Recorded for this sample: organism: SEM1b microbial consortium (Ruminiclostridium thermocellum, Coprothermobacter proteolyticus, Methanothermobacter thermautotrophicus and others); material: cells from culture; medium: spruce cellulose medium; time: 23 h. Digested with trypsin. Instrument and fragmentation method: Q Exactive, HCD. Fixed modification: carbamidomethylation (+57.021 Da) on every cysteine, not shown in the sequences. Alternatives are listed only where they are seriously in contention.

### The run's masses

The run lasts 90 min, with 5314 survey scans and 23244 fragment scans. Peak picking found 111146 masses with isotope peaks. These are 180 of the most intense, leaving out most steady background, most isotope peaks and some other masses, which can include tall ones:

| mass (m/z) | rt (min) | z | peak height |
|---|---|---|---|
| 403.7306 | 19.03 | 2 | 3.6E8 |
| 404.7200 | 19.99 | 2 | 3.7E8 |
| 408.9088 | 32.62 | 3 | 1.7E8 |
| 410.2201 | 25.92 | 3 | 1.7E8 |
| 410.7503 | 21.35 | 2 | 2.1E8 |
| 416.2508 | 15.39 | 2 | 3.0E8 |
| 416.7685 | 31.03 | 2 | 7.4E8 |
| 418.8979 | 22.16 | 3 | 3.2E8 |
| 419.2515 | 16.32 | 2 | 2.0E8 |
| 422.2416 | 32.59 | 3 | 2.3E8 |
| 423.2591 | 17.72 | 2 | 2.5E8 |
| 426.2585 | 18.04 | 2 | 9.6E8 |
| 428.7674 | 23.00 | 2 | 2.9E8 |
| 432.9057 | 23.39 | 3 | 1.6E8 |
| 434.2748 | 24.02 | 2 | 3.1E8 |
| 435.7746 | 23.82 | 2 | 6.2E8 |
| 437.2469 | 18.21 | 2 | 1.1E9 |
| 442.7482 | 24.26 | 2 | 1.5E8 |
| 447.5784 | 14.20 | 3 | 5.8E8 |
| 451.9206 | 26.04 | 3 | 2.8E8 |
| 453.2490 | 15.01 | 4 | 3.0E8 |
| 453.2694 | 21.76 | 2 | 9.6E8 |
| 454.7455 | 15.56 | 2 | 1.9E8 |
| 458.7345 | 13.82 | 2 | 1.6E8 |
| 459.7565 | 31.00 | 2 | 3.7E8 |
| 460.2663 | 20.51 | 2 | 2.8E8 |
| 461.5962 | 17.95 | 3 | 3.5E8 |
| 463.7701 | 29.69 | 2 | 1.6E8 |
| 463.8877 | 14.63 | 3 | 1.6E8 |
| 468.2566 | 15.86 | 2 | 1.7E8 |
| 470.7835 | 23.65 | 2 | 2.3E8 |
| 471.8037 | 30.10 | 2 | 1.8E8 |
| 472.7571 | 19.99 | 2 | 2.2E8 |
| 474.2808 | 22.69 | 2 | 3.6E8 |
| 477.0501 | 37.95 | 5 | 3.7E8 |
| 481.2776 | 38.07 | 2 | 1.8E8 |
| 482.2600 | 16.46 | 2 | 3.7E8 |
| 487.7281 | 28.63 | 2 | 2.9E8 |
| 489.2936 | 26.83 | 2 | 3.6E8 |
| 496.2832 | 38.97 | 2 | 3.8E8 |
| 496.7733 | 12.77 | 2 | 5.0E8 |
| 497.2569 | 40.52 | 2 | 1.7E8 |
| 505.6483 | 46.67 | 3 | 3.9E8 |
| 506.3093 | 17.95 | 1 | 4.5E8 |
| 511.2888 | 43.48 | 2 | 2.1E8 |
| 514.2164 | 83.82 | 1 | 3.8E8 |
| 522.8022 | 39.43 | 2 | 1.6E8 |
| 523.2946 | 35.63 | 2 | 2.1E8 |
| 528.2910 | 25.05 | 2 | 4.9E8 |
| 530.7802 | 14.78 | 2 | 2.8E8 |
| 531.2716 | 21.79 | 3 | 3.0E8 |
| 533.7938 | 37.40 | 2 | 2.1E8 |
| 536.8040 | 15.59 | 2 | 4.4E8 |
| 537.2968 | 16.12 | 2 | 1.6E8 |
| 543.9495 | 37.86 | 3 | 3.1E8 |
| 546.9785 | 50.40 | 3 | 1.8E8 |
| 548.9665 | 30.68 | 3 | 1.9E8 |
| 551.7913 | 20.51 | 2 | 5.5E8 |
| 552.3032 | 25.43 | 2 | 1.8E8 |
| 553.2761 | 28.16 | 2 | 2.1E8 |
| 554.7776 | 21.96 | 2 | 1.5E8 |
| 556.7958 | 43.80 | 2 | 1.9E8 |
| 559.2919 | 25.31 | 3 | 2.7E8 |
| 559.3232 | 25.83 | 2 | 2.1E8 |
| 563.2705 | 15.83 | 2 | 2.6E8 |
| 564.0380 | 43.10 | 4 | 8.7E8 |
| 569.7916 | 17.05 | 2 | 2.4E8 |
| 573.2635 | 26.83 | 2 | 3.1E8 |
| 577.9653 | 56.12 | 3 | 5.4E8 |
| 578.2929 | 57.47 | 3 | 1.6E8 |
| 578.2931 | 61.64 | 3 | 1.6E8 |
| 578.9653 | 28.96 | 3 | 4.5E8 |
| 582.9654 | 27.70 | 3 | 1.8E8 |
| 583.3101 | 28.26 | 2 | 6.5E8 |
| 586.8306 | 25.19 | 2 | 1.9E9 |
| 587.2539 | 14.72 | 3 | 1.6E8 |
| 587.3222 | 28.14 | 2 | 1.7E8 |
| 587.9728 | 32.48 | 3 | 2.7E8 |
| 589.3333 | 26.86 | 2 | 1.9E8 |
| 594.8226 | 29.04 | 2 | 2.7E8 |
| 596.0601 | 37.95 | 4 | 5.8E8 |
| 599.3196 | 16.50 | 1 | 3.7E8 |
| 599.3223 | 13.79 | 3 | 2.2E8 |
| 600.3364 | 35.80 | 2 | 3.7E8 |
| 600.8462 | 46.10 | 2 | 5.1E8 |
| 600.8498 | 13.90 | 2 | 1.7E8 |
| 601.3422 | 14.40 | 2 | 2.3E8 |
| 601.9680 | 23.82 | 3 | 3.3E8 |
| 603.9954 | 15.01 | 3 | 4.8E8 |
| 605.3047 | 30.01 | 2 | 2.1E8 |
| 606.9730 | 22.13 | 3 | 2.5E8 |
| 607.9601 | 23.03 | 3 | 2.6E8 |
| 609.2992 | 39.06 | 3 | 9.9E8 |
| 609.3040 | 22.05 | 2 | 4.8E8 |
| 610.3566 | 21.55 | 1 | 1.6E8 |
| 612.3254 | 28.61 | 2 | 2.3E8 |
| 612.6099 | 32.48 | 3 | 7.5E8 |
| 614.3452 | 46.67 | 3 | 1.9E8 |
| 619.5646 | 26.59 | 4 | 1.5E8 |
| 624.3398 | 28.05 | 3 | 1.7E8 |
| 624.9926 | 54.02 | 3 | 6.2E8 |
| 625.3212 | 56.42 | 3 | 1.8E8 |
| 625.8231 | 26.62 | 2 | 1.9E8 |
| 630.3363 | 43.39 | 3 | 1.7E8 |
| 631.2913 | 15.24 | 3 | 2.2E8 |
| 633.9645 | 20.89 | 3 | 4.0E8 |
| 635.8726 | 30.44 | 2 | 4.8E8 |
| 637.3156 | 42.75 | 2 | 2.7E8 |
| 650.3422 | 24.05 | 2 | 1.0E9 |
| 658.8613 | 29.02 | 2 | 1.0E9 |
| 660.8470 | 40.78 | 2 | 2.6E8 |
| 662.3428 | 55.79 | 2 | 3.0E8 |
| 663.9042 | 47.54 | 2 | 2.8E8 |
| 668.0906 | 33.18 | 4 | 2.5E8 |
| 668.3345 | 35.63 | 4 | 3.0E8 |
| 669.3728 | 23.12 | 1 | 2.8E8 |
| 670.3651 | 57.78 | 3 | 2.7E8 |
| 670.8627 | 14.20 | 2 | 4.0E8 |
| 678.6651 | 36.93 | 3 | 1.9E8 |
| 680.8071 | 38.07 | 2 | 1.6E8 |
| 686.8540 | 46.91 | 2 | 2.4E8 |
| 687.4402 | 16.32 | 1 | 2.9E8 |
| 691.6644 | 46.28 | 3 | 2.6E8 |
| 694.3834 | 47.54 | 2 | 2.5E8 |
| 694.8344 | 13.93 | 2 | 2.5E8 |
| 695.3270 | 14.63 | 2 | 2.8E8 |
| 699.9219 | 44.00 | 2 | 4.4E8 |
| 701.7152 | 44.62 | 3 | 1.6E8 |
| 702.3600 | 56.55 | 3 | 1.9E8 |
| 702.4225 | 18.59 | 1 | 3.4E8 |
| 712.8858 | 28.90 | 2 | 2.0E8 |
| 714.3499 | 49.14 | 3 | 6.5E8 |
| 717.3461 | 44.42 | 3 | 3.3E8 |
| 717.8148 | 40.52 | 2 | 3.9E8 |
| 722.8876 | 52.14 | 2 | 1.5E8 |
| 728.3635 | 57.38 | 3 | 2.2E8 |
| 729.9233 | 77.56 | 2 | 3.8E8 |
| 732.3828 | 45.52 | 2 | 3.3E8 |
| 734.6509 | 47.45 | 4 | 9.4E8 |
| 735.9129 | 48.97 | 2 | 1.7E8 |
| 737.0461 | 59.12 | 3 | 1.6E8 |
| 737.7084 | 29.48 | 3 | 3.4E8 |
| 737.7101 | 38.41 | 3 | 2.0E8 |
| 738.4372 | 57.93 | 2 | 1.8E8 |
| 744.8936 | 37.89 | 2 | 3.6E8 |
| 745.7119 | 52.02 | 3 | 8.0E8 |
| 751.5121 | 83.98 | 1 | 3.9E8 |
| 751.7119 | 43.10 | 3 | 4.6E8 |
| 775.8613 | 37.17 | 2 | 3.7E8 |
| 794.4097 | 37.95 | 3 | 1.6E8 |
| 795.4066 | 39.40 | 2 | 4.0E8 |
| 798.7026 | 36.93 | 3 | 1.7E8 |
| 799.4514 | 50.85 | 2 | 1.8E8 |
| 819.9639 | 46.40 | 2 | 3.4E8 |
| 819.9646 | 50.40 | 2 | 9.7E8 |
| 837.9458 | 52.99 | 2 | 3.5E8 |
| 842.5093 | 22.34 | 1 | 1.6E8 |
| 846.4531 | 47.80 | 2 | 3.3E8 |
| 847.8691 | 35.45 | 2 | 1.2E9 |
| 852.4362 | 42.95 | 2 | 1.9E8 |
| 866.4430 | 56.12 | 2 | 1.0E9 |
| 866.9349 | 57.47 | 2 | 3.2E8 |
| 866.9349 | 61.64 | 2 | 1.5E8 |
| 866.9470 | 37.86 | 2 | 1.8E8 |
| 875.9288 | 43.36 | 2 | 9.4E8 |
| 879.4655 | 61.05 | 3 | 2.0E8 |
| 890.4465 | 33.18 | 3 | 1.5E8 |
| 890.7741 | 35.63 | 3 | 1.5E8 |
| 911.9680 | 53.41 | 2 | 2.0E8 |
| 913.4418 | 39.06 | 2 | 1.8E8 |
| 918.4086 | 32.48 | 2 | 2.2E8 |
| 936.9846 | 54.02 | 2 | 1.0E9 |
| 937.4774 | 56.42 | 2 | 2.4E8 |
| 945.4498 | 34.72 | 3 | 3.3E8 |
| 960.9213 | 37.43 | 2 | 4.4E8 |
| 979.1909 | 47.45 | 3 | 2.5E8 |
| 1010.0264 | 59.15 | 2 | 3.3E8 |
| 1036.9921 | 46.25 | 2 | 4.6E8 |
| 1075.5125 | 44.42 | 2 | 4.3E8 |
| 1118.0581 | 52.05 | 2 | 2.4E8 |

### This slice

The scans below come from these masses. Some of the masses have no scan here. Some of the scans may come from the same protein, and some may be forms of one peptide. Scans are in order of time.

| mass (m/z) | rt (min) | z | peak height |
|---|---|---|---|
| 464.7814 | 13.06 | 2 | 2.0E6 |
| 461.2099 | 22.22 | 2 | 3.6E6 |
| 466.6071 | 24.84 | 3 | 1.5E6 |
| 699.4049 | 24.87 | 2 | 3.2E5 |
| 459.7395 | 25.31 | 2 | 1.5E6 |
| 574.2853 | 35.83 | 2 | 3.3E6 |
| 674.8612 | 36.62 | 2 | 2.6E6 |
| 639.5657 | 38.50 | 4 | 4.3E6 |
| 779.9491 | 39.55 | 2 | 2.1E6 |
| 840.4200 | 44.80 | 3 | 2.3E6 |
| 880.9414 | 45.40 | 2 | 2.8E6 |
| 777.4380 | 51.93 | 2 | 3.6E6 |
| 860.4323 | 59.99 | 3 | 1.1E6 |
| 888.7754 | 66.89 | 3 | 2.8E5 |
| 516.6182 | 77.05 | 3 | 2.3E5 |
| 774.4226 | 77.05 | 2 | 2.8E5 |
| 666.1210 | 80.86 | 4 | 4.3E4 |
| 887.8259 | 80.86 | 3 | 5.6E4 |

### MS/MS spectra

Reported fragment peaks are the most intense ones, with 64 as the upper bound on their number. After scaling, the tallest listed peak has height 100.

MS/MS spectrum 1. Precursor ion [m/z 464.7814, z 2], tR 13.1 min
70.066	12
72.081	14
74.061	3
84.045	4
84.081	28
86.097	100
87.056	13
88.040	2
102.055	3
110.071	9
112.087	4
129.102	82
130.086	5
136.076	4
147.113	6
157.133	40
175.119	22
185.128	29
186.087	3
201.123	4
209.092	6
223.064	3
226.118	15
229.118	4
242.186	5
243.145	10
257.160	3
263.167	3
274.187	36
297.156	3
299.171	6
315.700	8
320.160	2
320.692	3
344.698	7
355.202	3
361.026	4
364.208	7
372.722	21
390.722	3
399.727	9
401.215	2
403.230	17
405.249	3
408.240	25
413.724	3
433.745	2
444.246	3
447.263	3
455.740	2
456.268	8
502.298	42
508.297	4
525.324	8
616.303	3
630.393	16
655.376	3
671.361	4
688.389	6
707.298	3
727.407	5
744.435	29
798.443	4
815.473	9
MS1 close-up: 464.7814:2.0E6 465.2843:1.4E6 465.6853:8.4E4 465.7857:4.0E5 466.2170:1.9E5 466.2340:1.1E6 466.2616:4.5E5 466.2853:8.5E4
Peaks accounted for:
* 175.119 = y1 +R
* 274.187 = y2 +V
* 403.230 = y3 +E
* 502.298 = y4 +V
* 630.393 = y5 +K
* 315.700 = y5^2
* 744.435 = y6 +N
* 372.722 = y6^2
* 815.473 = y7 +A
* 408.240 = y7^2
* 185.128 = b2 +LA
* 299.171 = b3 +N
* 655.376 = b6 +KVE
* 257.160 = y2-17
* 727.407 = y6-17
* 364.208 = y6-17^2
* 798.443 = y7-17
* 399.727 = y7-17^2
* 157.133 = a2
* 456.268 = prec-17^2
* 186.087 = int(AN)
* 201.123 = int(VE-28)
* 229.118 = int(VE)
* 243.145 = int(NK)
* 72.081 = immonium V
* 84.045 = immonium E-18
* 84.081 = immonium K-17
* 86.097 = immonium L/I
* 87.056 = immonium N
* 102.055 = immonium E
* 112.087 = immonium R-17
Peptide: LANKVEVR (prob. 99%)
Source protein: Histidine--tRNA ligase (hisS, B5Y8L3, Coprothermobacter proteolyticus)

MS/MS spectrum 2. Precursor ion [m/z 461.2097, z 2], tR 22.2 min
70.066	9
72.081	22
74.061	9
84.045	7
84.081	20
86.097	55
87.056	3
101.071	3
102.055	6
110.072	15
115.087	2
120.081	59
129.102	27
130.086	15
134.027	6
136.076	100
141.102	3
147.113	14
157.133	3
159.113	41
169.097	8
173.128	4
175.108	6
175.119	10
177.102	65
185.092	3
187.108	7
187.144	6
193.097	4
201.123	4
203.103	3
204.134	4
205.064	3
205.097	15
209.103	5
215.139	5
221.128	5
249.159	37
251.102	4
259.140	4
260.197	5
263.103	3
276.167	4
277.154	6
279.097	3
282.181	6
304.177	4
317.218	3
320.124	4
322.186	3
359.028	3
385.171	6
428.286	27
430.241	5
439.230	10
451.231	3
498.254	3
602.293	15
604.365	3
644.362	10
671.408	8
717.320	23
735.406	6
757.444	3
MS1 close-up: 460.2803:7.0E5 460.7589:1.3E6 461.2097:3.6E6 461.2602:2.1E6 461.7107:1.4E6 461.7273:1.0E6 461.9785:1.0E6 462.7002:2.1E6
Peaks accounted for:
* 175.119 = y1 +R
* 276.167 = y2 +T
* 439.230 = y3 +Y
* 602.293 = y4 +Y
* 717.320 = y5 +D
* 205.097 = b2 +GF
* 320.124 = b3 +D
* 259.140 = y2-17
* 177.102 = a2
* 74.061 = immonium T
* 120.081 = immonium F
* 136.076 = immonium Y
Peptide: GFDYYTR (prob. 98%)
Source protein: Histidine--tRNA ligase (hisS, B5Y8L3, Coprothermobacter proteolyticus)

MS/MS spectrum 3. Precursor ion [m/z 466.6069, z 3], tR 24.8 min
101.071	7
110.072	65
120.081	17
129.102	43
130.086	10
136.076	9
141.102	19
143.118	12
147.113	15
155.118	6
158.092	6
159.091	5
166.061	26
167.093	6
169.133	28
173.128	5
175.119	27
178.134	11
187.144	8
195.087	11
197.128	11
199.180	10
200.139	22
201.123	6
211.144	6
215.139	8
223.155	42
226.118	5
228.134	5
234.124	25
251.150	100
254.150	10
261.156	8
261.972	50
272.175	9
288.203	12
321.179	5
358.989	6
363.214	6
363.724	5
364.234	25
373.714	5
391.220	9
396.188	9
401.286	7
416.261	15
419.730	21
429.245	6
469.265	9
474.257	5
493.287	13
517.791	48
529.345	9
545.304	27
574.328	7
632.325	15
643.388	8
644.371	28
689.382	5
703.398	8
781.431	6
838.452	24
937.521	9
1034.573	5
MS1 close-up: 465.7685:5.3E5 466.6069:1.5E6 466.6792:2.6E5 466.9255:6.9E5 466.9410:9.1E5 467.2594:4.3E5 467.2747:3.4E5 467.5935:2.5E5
Peaks accounted for:
* 175.119 = y1 +R
* 288.203 = y2 +L
* 416.261 = y4 +AG
* 545.304 = y5 +E
* 644.371 = y6 +V
* 781.431 = y7 +H
* 391.220 = y7^2
* 838.452 = y8 +G
* 419.730 = y8^2
* 937.521 = y9 +V
* 469.265 = y9^2
* 1034.573 = y10 +P
* 517.791 = y10^2
* 574.328 = y11^2 +I
* 251.150 = b2 +LH
* 364.234 = b3 +I
* 158.092 = y1-17
* 223.155 = a2
* 167.093 = int(GH-28)
* 169.133 = int(PV-28)
* 195.087 = int(GH)
* 197.128 = int(PV)
* 211.144 = int(IP)
* 254.150 = int(PVG)
* 110.072 = immonium H
Peptide: LHIPVGHVEAGLR (prob. 99%)
Source protein: UDP-N-acetylglucosamine 2-epimerase (Non-hydrolyzing) (wecB, A0A7J4MWT5, Methanothermobacter thermautotrophicus)

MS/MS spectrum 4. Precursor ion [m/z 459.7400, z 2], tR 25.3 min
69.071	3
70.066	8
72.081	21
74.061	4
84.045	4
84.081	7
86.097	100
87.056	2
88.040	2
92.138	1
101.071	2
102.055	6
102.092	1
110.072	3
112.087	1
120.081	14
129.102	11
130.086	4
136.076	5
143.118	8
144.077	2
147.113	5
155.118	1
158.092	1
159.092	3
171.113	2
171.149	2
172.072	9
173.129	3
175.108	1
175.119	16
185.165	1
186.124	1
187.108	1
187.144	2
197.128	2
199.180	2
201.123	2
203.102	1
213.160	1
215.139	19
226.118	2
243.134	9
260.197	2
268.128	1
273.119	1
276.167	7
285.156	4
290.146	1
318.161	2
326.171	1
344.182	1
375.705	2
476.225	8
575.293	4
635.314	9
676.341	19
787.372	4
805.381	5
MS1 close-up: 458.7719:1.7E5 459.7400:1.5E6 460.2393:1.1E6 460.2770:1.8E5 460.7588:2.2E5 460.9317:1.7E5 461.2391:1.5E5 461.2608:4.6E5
Peaks accounted for:
* 175.119 = y1 +R
* 290.146 = y2 +D
* 476.225 = y3 +W
* 575.293 = y4 +V
* 676.341 = y5 +T
* 805.381 = y6 +E
* 243.134 = b2 +IE
* 344.182 = b3 +T
* 158.092 = y1-17
* 273.119 = y2-17
* 787.372 = y6-18
* 326.171 = b3-18
* 215.139 = a2
* 173.129 = int(TV-28)
* 201.123 = int(TV)
* 72.081 = immonium V
* 74.061 = immonium T
* 84.045 = immonium E-18
* 86.097 = immonium L/I
* 88.040 = immonium D
* 102.055 = immonium E
* 112.087 = immonium R-17
* 159.092 = immonium W
Peptide: IETVWDR (prob. 99%)
Source protein: Carbon monoxide dehydrogenase (cooS, K7S4Q3, Tepidanaerobacter acetatoxydans)

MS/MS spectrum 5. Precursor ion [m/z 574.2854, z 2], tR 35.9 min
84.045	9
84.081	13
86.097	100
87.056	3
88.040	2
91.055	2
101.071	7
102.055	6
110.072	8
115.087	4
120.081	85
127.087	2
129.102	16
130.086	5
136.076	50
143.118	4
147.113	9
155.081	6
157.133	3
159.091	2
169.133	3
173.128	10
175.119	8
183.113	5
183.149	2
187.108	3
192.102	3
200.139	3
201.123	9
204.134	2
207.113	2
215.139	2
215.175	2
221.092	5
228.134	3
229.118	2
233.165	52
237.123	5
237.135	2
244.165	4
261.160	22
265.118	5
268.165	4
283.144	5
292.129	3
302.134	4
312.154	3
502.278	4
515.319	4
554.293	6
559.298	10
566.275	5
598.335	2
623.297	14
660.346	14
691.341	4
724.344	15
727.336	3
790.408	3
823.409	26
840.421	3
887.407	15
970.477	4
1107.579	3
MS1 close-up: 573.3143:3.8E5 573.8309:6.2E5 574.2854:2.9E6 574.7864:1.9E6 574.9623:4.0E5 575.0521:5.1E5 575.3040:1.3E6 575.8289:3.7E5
Peaks accounted for:
* 175.119 = y1 +R
* 566.275 = y4 +PM[Oxidation]F
* 623.297 = y5 +G
* 312.154 = y5^2
* 724.344 = y6 +T
* 887.407 = y7 +Y
* 261.160 = b2 +LF
* 502.278 = y4-64
* 559.298 = y5-64
* 660.346 = y6-64
* 823.409 = y7-64
* 970.477 = y8-64
* 233.165 = a2
* 127.087 = int(GP-28)
* 155.081 = int(GP)
* 237.123 = int(YT-28)
* 265.118 = int(YT)
* 86.097 = immonium L/I
* 120.081 = immonium F
* 136.076 = immonium Y
Peptide: LFYTGPM[Oxidation]FR (prob. 99%)
Source protein: Histidine--tRNA ligase (hisS, B5Y8L3, Coprothermobacter proteolyticus)

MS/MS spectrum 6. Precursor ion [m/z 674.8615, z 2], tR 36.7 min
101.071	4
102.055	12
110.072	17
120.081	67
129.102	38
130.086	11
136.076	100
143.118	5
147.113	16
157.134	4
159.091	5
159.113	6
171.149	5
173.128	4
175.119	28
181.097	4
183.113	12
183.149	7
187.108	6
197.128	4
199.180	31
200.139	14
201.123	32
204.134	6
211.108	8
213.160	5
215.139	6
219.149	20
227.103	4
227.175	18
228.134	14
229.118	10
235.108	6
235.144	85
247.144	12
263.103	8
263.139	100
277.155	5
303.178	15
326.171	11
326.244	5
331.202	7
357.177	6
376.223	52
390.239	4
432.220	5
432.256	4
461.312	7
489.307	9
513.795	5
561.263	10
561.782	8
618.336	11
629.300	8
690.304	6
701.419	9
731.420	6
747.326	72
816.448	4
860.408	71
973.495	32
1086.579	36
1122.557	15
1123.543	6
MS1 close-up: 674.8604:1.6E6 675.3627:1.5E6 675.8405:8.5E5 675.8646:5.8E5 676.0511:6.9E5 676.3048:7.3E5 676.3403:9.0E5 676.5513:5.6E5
Peaks accounted for:
* 175.119 = y1 +R
* 303.178 = y2 +Q
* 432.220 = y3 +E
* 561.263 = y4 +E
* 690.304 = y5 +E
* 747.326 = y6 +G
* 860.408 = y7 +L
* 973.495 = y8 +I
* 1086.579 = y9 +L
* 263.139 = b2 +YV
* 376.223 = b3 +L
* 489.307 = b4 +I
* 235.144 = a2
* 461.312 = a4
* 199.180 = int(LI-28)
* 213.160 = int(VL)
* 227.175 = int(LI)
* 326.244 = int(VLI)
* 101.071 = immonium Q
* 102.055 = immonium E
* 136.076 = immonium Y
Peptide: YVLILGEEEQR (prob. 99%)
Source protein: Histidine--tRNA ligase (hisS, B5Y8L3, Coprothermobacter proteolyticus)

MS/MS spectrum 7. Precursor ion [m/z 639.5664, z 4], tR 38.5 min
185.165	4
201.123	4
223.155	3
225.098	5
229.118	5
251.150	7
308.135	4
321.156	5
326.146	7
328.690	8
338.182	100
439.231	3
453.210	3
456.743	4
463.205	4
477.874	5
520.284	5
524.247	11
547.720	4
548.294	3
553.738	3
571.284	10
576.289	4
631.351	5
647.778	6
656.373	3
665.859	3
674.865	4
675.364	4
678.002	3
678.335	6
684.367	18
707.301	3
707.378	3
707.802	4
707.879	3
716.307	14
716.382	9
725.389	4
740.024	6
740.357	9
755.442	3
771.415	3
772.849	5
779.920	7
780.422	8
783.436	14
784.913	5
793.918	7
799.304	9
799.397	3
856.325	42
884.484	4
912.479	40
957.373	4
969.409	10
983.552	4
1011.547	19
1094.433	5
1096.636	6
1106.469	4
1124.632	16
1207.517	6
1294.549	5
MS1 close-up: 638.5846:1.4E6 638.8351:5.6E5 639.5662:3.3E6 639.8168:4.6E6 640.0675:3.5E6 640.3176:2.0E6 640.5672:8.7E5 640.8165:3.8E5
Peaks accounted for:
* 338.182 = y2 +YR
* 453.210 = y3 +D
* 524.247 = y4 +A
* 799.304 = y6 +CD
* 856.325 = y7 +G
* 969.409 = y8 +I
* 1106.469 = y9 +H
* 553.738 = y9^2
* 1207.517 = y10 +T
* 1294.549 = y11 +S
* 647.778 = y11^2
* 716.307 = y12^2 +H
* 477.874 = y12^3
* 772.849 = y13^2 +L
* 571.284 = b5
* 684.367 = b6 +I
* 783.436 = b7 +V
* 912.479 = b8 +E
* 456.743 = b8^2
* 1011.547 = b9 +V
* 1124.632 = b10 +L
* 631.351 = b11^2 +H
* 674.865 = b12^2 +S
* 725.389 = b13^2 +T
* 793.918 = b14^2 +H
* 678.002 = b18^3
* 740.024 = b20^3 +AD
* 321.156 = y2-17
* 707.301 = y12-18^2
* 439.231 = b4-17
* 665.859 = b12-18^2
* 716.382 = b13-18^2
* 784.913 = b14-18^2
* 656.373 = a6
* 755.442 = a7
* 884.484 = a8
* 983.552 = a9
* 1096.636 = a10
* 201.123 = int(ID-28)
* 223.155 = int(LH-28)
* 225.098 = int(HS)
* 229.118 = int(ID)
* 251.150 = int(LH)
* 308.135 = int(HST-18)
* 326.146 = int(HST)
* 463.205 = int(HSTH)
* 675.364 = b12^2 iso1
* 678.335 = b18^3 iso1
* 707.802 = y12-18^2 iso1
* 740.357 = b20^3 iso1
Peptide: AIDRDIVEVLHSTHIGCDADYR (prob. 99%)
Source protein: Carbon monoxide dehydrogenase (cooS, K7S4Q3, Tepidanaerobacter acetatoxydans)

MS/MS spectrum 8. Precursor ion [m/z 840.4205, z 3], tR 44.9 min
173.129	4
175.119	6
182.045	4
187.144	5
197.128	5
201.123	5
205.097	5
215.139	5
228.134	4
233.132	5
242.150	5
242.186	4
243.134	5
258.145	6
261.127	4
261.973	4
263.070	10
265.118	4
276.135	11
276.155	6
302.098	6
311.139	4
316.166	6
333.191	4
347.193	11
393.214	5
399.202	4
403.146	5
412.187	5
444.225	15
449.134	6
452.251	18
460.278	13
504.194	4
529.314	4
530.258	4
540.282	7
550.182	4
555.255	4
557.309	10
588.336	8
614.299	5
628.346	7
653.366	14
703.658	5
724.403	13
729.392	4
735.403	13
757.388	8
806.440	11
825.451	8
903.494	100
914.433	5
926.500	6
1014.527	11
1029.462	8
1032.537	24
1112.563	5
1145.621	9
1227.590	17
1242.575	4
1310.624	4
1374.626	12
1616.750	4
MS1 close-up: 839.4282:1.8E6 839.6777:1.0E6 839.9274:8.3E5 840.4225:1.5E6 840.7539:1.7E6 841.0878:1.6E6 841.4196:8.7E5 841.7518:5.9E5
Peaks accounted for:
* 276.155 = y2 +EK
* 347.193 = y3 +A
* 460.278 = y4 +L
* 588.336 = y5 +Q
* 735.403 = y6 +F
* 806.440 = y7 +A
* 903.494 = y8 +P
* 452.251 = y8^2
* 1032.537 = y9 +E
* 1145.621 = y10 +I
* 393.214 = b3 +KTY
* 540.282 = b4 +F
* 653.366 = b5 +L
* 724.403 = b6 +A
* 825.451 = b7 +T
* 926.500 = b8 +T
* 1112.563 = b10 +GE
* 1227.590 = b11 +D
* 614.299 = b11^2
* 1374.626 = b12 +M[Oxidation]
* 1616.750 = b14 +IE
* 258.145 = y2-18
* 1014.527 = y9-18
* 1310.624 = b12-64
* 215.139 = int(IE-28)
* 233.132 = int(M[Oxidation]I-28)
* 242.150 = int(QL)
* 243.134 = int(IE)
* 261.127 = int(M[Oxidation]I)
* 263.070 = int(DM[Oxidation])
* 265.118 = int(TY)
* 276.135 = int(FQ)
* 302.098 = int(GED)
* 311.139 = int(YF)
* 316.166 = int(PAF)
* 403.146 = int(TGED)
* 412.187 = int(TYF)
* 444.225 = int(PAFQ)
* 449.134 = int(GEDM[Oxidation])
* 557.309 = int(PAFQL)
* 628.346 = int(PAFQLA)
Peptide: KTYFLATTGEDM[Oxidation]IEPAFQLAEK (prob. 99%)
Source protein: Histidine--tRNA ligase (hisS, B5Y8L3, Coprothermobacter proteolyticus)

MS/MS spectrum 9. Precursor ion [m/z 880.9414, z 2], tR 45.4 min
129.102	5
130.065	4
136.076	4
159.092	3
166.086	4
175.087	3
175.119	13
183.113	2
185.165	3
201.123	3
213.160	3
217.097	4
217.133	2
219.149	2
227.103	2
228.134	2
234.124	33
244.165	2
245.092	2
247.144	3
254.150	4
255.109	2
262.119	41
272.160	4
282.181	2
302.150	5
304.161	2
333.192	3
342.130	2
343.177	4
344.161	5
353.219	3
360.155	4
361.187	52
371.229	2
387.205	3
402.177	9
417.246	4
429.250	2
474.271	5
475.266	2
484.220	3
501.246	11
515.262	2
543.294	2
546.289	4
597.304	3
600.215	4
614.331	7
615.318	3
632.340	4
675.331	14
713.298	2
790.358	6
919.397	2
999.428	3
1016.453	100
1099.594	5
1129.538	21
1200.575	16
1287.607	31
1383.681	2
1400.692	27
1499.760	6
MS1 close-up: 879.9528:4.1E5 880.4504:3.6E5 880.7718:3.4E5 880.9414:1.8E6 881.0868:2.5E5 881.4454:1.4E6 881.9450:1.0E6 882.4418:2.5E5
Peaks accounted for:
* 175.119 = y1 +R
* 304.161 = y2 +E
* 417.246 = y3 +I
* 546.289 = y4 +E
* 675.331 = y5 +E
* 790.358 = y6 +D
* 919.397 = y7 +E
* 1016.453 = y8 +P
* 1129.538 = y9 +I
* 1200.575 = y10 +A
* 1287.607 = y11 +S
* 1400.692 = y12 +L
* 1499.760 = y13 +V
* 262.119 = b2 +NF
* 361.187 = b3 +V
* 474.271 = b4 +L
* 632.340 = b6 +SA
* 999.428 = y8-17
* 245.092 = b2-17
* 343.177 = b3-18
* 344.161 = b3-17
* 543.294 = b5-18
* 614.331 = b6-18
* 615.318 = b6-17
* 234.124 = a2
* 333.192 = a3
* 183.113 = int(LS-18)
* 185.165 = int(VL-28)
* 201.123 = int(LS)
* 213.160 = int(VL)
* 219.149 = int(FV-28)
* 227.103 = int(PE)
* 247.144 = int(FV)
* 254.150 = int(LSA-18)
* 272.160 = int(LSA)
* 282.181 = int(AIP)
* 342.130 = int(PED)
* 371.229 = int(VLSA)
* 600.215 = int(PEDEE)
* 713.298 = int(PEDEEI)
Peptide: NFVLSAIPEDEEIER (prob. 99%)
Source protein: Histidine--tRNA ligase (hisS, B5Y8L3, Coprothermobacter proteolyticus)

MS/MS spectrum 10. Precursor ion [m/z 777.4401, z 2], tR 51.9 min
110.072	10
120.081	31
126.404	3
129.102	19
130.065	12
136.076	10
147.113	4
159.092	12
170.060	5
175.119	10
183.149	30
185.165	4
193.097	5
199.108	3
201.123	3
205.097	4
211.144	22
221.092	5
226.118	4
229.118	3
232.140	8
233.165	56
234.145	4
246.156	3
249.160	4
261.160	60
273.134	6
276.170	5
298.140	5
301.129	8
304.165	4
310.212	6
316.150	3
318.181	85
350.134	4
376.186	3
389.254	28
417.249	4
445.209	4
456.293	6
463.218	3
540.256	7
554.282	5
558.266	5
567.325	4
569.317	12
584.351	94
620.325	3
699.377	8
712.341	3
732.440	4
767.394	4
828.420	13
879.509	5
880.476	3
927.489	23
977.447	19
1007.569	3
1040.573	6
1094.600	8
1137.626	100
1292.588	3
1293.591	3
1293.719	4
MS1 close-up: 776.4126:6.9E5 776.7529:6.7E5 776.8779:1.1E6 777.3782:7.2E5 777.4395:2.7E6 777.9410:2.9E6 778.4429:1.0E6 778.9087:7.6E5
Peaks accounted for:
* 175.119 = y1 +R
* 246.156 = y2 +A
* 584.351 = y5 +PQL
* 699.377 = y6 +D
* 828.420 = y7 +E
* 927.489 = y8 +V
* 1040.573 = y9 +I
* 1137.626 = y10 +P
* 569.317 = y10^2
* 1293.719 = y12 +GV
* 261.160 = b2 +LF
* 318.181 = b3 +G
* 417.249 = b4 +V
* 567.325 = y5-17
* 233.165 = a2
* 389.254 = a4
* 183.149 = int(PI-28)
* 201.123 = int(VE-28)
* 205.097 = int(FG)
* 211.144 = int(PI)
* 226.118 = int(PQ)
* 229.118 = int(VE)
* 304.165 = int(FGV)
* 310.212 = int(VPI)
* 554.282 = int(PIVED)
* 120.081 = immonium F
Peptide: LFGVPIVEDPQLAR (prob. 99%)
Source protein: Histidine--tRNA ligase (hisS, B5Y8L3, Coprothermobacter proteolyticus)
Another precursor seems to contribute: FIDSLPAWEFDGR (2+), giving y2 232.140, b3 376.186, b4 463.218, y8 977.447, y11 1292.588

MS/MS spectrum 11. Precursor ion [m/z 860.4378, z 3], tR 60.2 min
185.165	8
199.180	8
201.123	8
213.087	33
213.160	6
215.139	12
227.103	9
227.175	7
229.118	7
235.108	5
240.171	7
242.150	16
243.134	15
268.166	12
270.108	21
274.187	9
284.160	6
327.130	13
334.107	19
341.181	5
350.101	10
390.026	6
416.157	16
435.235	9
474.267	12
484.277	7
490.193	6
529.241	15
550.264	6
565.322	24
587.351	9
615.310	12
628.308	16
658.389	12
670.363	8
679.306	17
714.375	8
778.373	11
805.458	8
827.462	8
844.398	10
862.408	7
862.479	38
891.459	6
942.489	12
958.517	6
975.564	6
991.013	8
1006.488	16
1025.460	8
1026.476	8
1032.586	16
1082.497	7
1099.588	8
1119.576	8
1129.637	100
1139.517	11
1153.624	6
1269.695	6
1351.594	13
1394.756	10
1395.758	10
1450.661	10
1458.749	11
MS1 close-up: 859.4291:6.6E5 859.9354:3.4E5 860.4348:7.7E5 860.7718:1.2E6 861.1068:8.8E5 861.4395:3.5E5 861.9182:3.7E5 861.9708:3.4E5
Peaks accounted for:
* 474.267 = y4
* 587.351 = y5 +I
* 658.389 = y6 +A
* 805.458 = y7 +F
* 862.479 = y8 +G
* 975.564 = y9 +I
* 1032.586 = y10 +G
* 1129.637 = y11 +P
* 565.322 = y11^2
* 416.157 = b3 +YDH
* 529.241 = b4 +L
* 628.308 = b5 +V
* 862.408 = b7 +SF
* 1082.497 = b9 +YG
* 1139.517 = b10 +G
* 1351.594 = b12 +PD
* 1450.661 = b13 +V
* 844.398 = b7-18
* 185.165 = int(LV-28)
* 213.087 = int(PD)
* 213.160 = int(LV)
* 215.139 = int(LE-28)
* 235.108 = int(SF)
* 242.150 = int(AIG)
* 243.134 = int(LE)
* 268.166 = int(PGI)
* 270.108 = int(GPD)
* 327.130 = int(GGPD)
Peptide: YDHLVSFYGGPDVPGIGFAIGLER (prob. 99%)
Source protein: Histidine--tRNA ligase (hisS, B5Y8L3, Coprothermobacter proteolyticus)

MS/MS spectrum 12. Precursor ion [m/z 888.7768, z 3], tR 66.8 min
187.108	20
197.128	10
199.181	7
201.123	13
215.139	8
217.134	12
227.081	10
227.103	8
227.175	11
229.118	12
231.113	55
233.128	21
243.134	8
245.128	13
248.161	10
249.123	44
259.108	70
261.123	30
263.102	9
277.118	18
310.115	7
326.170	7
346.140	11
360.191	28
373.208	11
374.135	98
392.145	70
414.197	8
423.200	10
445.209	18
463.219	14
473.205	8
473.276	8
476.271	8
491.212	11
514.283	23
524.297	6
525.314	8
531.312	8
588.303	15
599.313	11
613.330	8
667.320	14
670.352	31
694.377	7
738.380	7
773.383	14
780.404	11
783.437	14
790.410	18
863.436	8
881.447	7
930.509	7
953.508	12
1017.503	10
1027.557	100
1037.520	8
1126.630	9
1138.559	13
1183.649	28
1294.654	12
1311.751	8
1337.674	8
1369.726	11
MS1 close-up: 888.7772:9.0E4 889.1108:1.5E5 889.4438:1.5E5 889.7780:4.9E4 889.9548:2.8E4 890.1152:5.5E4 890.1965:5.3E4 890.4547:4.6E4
Peaks accounted for: no assignments
Peptide: no reliable match

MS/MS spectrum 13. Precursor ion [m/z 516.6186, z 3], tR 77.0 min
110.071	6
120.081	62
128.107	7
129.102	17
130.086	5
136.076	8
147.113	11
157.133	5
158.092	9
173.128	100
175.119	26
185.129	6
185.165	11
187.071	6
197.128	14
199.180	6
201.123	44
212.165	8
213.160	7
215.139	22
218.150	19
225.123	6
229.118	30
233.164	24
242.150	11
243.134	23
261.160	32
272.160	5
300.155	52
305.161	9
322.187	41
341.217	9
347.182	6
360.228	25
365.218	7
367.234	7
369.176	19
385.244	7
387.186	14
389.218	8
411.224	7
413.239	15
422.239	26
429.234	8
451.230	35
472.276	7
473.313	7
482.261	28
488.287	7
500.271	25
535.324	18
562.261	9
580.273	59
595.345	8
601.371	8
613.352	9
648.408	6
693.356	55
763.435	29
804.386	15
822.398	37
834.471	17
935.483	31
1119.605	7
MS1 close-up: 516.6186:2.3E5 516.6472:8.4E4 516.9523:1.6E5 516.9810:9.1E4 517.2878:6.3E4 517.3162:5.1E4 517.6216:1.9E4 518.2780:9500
Peaks accounted for:
* 175.119 = y1 +R
* 322.187 = y2 +F
* 451.230 = y3 +E
* 580.273 = y4 +E
* 693.356 = y5 +L
* 347.182 = y5^2
* 822.398 = y6 +E
* 935.483 = y7 +L
* 1119.605 = y9 +AI
* 201.123 = b2 +SI
* 429.234 = b4 +ID
* 500.271 = b5 +A
* 613.352 = b6 +I
* 158.092 = y1-17
* 305.161 = y2-17
* 562.261 = y4-18
* 804.386 = y6-18
* 411.224 = b4-18
* 482.261 = b5-18
* 595.345 = b6-18
* 173.128 = a2
* 472.276 = a5
* 157.133 = int(AI-28)
* 185.129 = int(AI)
* 187.071 = int(DA)
* 215.139 = int(LE-28)
* 225.123 = int(LE-18)
* 229.118 = int(ID)
* 243.134 = int(LE)
* 300.155 = int(IDA)
* 413.239 = int(IIDA)
* 120.081 = immonium F
Peptide: SIIDAILELEEFR (prob. 99%)
Source protein: UDP-N-acetylglucosamine 2-epimerase (Non-hydrolyzing) (wecB, A0A7J4MWT5, Methanothermobacter thermautotrophicus)

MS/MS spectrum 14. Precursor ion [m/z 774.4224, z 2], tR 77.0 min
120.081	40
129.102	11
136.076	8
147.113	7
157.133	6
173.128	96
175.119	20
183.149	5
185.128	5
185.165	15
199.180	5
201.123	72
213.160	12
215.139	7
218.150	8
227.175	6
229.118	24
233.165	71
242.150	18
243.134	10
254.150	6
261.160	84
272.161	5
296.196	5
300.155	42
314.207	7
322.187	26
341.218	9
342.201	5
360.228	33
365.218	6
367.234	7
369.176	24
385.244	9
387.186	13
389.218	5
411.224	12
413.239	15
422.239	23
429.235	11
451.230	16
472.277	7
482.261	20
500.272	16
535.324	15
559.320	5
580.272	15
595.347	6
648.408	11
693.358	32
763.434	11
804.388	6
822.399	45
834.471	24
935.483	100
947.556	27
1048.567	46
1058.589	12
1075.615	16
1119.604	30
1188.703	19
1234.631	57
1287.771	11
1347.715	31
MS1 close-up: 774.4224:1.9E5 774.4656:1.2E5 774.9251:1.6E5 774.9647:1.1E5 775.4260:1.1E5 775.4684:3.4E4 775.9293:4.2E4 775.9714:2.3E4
The same neutral mass as scan 13, at another charge and at about the same time. Recurring here: that scan's y1, y2, y3, y4, y5, y6, y7 and y9.
Peaks accounted for:
* 175.119 = y1 +R
* 322.187 = y2 +F
* 451.230 = y3 +E
* 580.272 = y4 +E
* 693.358 = y5 +L
* 822.399 = y6 +E
* 935.483 = y7 +L
* 1048.567 = y8 +I
* 1119.604 = y9 +A
* 1234.631 = y10 +D
* 1347.715 = y11 +I
* 201.123 = b2 +SI
* 314.207 = b3 +I
* 429.235 = b4 +D
* 500.272 = b5 +A
* 804.388 = y6-18
* 296.196 = b3-18
* 411.224 = b4-18
* 482.261 = b5-18
* 595.347 = b6-18
* 173.128 = a2
* 472.277 = a5
* 157.133 = int(AI-28)
* 185.128 = int(AI)
* 199.180 = int(II-28)
* 215.139 = int(LE-28)
* 227.175 = int(II)
* 229.118 = int(ID)
* 243.134 = int(LE)
* 300.155 = int(IDA)
* 342.201 = int(IID)
* 413.239 = int(IIDA)
* 120.081 = immonium F
Peptide: SIIDAILELEEFR (prob. 99%)
Source protein: UDP-N-acetylglucosamine 2-epimerase (Non-hydrolyzing) (wecB, A0A7J4MWT5, Methanothermobacter thermautotrophicus)

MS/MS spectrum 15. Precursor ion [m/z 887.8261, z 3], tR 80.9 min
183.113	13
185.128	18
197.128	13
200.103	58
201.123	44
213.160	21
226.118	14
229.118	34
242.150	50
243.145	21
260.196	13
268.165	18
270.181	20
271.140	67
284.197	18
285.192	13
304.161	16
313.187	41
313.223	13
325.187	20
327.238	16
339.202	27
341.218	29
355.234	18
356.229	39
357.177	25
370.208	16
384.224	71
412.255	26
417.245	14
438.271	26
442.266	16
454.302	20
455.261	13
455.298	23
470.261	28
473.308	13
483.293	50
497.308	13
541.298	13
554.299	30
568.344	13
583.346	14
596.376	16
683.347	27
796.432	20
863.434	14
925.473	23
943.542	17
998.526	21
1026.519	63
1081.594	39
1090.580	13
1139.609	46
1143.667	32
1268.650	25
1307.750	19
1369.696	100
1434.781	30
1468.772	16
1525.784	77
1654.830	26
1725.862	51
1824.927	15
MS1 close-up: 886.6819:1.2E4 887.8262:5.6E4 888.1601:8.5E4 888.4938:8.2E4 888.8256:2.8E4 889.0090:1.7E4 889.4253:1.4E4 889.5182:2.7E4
Peaks accounted for:
* 304.161 = y2 +ER
* 417.245 = y3 +I
* 554.299 = y4 +H
* 683.347 = y5 +E
* 796.432 = y6 +I
* 925.473 = y7 +E
* 1026.519 = y8 +T
* 1139.609 = y9 +I
* 1268.650 = y10 +E
* 1369.696 = y11 +T
* 1468.772 = y12 +V
* 1525.784 = y13 +G
* 1654.830 = y14 +E
* 1725.862 = y15 +A
* 863.434 = y15^2
* 1824.927 = y16 +V
* 200.103 = b3 +AGA
* 271.140 = b4 +A
* 384.224 = b5 +L
* 483.293 = b6 +V
* 596.376 = b7 +L
* 243.145 = a4
* 356.229 = a5
* 455.298 = a6
* 183.113 = int(VT-18)
* 185.128 = int(AL)
* 201.123 = int(VT)
* 213.160 = int(LV)
* 242.150 = int(LAG)
* 270.181 = int(GLV)
* 284.197 = int(ALV)
* 313.187 = int(GAAL)
* 341.218 = int(VLAG)
* 355.234 = int(AALV)
* 357.177 = int(VAEG)
Peptide: AGAALVLAGLVAEGVTEITEIEHIER (prob. 99%)
Source protein: UDP-N-acetylglucosamine 1-carboxyvinyltransferase (murA, A3DIN6, Acetivibrio thermocellus)

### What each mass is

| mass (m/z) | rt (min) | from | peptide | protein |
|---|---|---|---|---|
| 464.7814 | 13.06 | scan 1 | LANKVEVR | hisS |
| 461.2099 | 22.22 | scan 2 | GFDYYTR | hisS |
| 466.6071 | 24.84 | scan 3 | LHIPVGHVEAGLR | wecB |
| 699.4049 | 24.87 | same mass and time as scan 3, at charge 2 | LHIPVGHVEAGLR | wecB |
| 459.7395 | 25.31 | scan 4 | IETVWDR | cooS |
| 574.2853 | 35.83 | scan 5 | LFYTGPM[Oxidation]FR | hisS |
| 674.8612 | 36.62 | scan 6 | YVLILGEEEQR | hisS |
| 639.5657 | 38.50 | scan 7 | AIDRDIVEVLHSTHIGCDADYR | cooS |
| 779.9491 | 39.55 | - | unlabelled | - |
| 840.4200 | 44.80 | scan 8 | KTYFLATTGEDM[Oxidation]IEPAFQLAEK | hisS |
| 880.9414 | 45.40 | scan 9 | NFVLSAIPEDEEIER | hisS |
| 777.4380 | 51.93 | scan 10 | LFGVPIVEDPQLAR | hisS |
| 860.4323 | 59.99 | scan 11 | YDHLVSFYGGPDVPGIGFAIGLER | hisS |
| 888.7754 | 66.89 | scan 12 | unlabelled | - |
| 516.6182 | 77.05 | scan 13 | SIIDAILELEEFR | wecB |
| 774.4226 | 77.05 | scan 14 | SIIDAILELEEFR | wecB |
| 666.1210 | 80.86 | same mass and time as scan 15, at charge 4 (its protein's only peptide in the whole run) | AGAALVLAGLVAEGVTEITEIEHIER | murA (rests on one peptide) |
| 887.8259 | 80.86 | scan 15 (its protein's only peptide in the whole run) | AGAALVLAGLVAEGVTEITEIEHIER | murA (rests on one peptide) |

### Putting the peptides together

- Scans 1, 2, 5, 6, 8, 9, 10 and 11: 8 peptides of Histidine--tRNA ligase (hisS, B5Y8L3, Coprothermobacter proteolyticus). These scans cover residues 102-110, 178-192, 239-259, 279-302, 319-340 and 363-381 of its 406 residues.
- Scans 3, 13 and 14: 2 peptides of UDP-N-acetylglucosamine 2-epimerase (Non-hydrolyzing) (wecB, A0A7J4MWT5, Methanothermobacter thermautotrophicus). These scans cover residues 109-121 and 217-229 of its 438 residues.
- Scans 4 and 7: 2 peptides of Carbon monoxide dehydrogenase (cooS, K7S4Q3, Tepidanaerobacter acetatoxydans). These scans cover residues 26-32 and 186-207 of its 633 residues.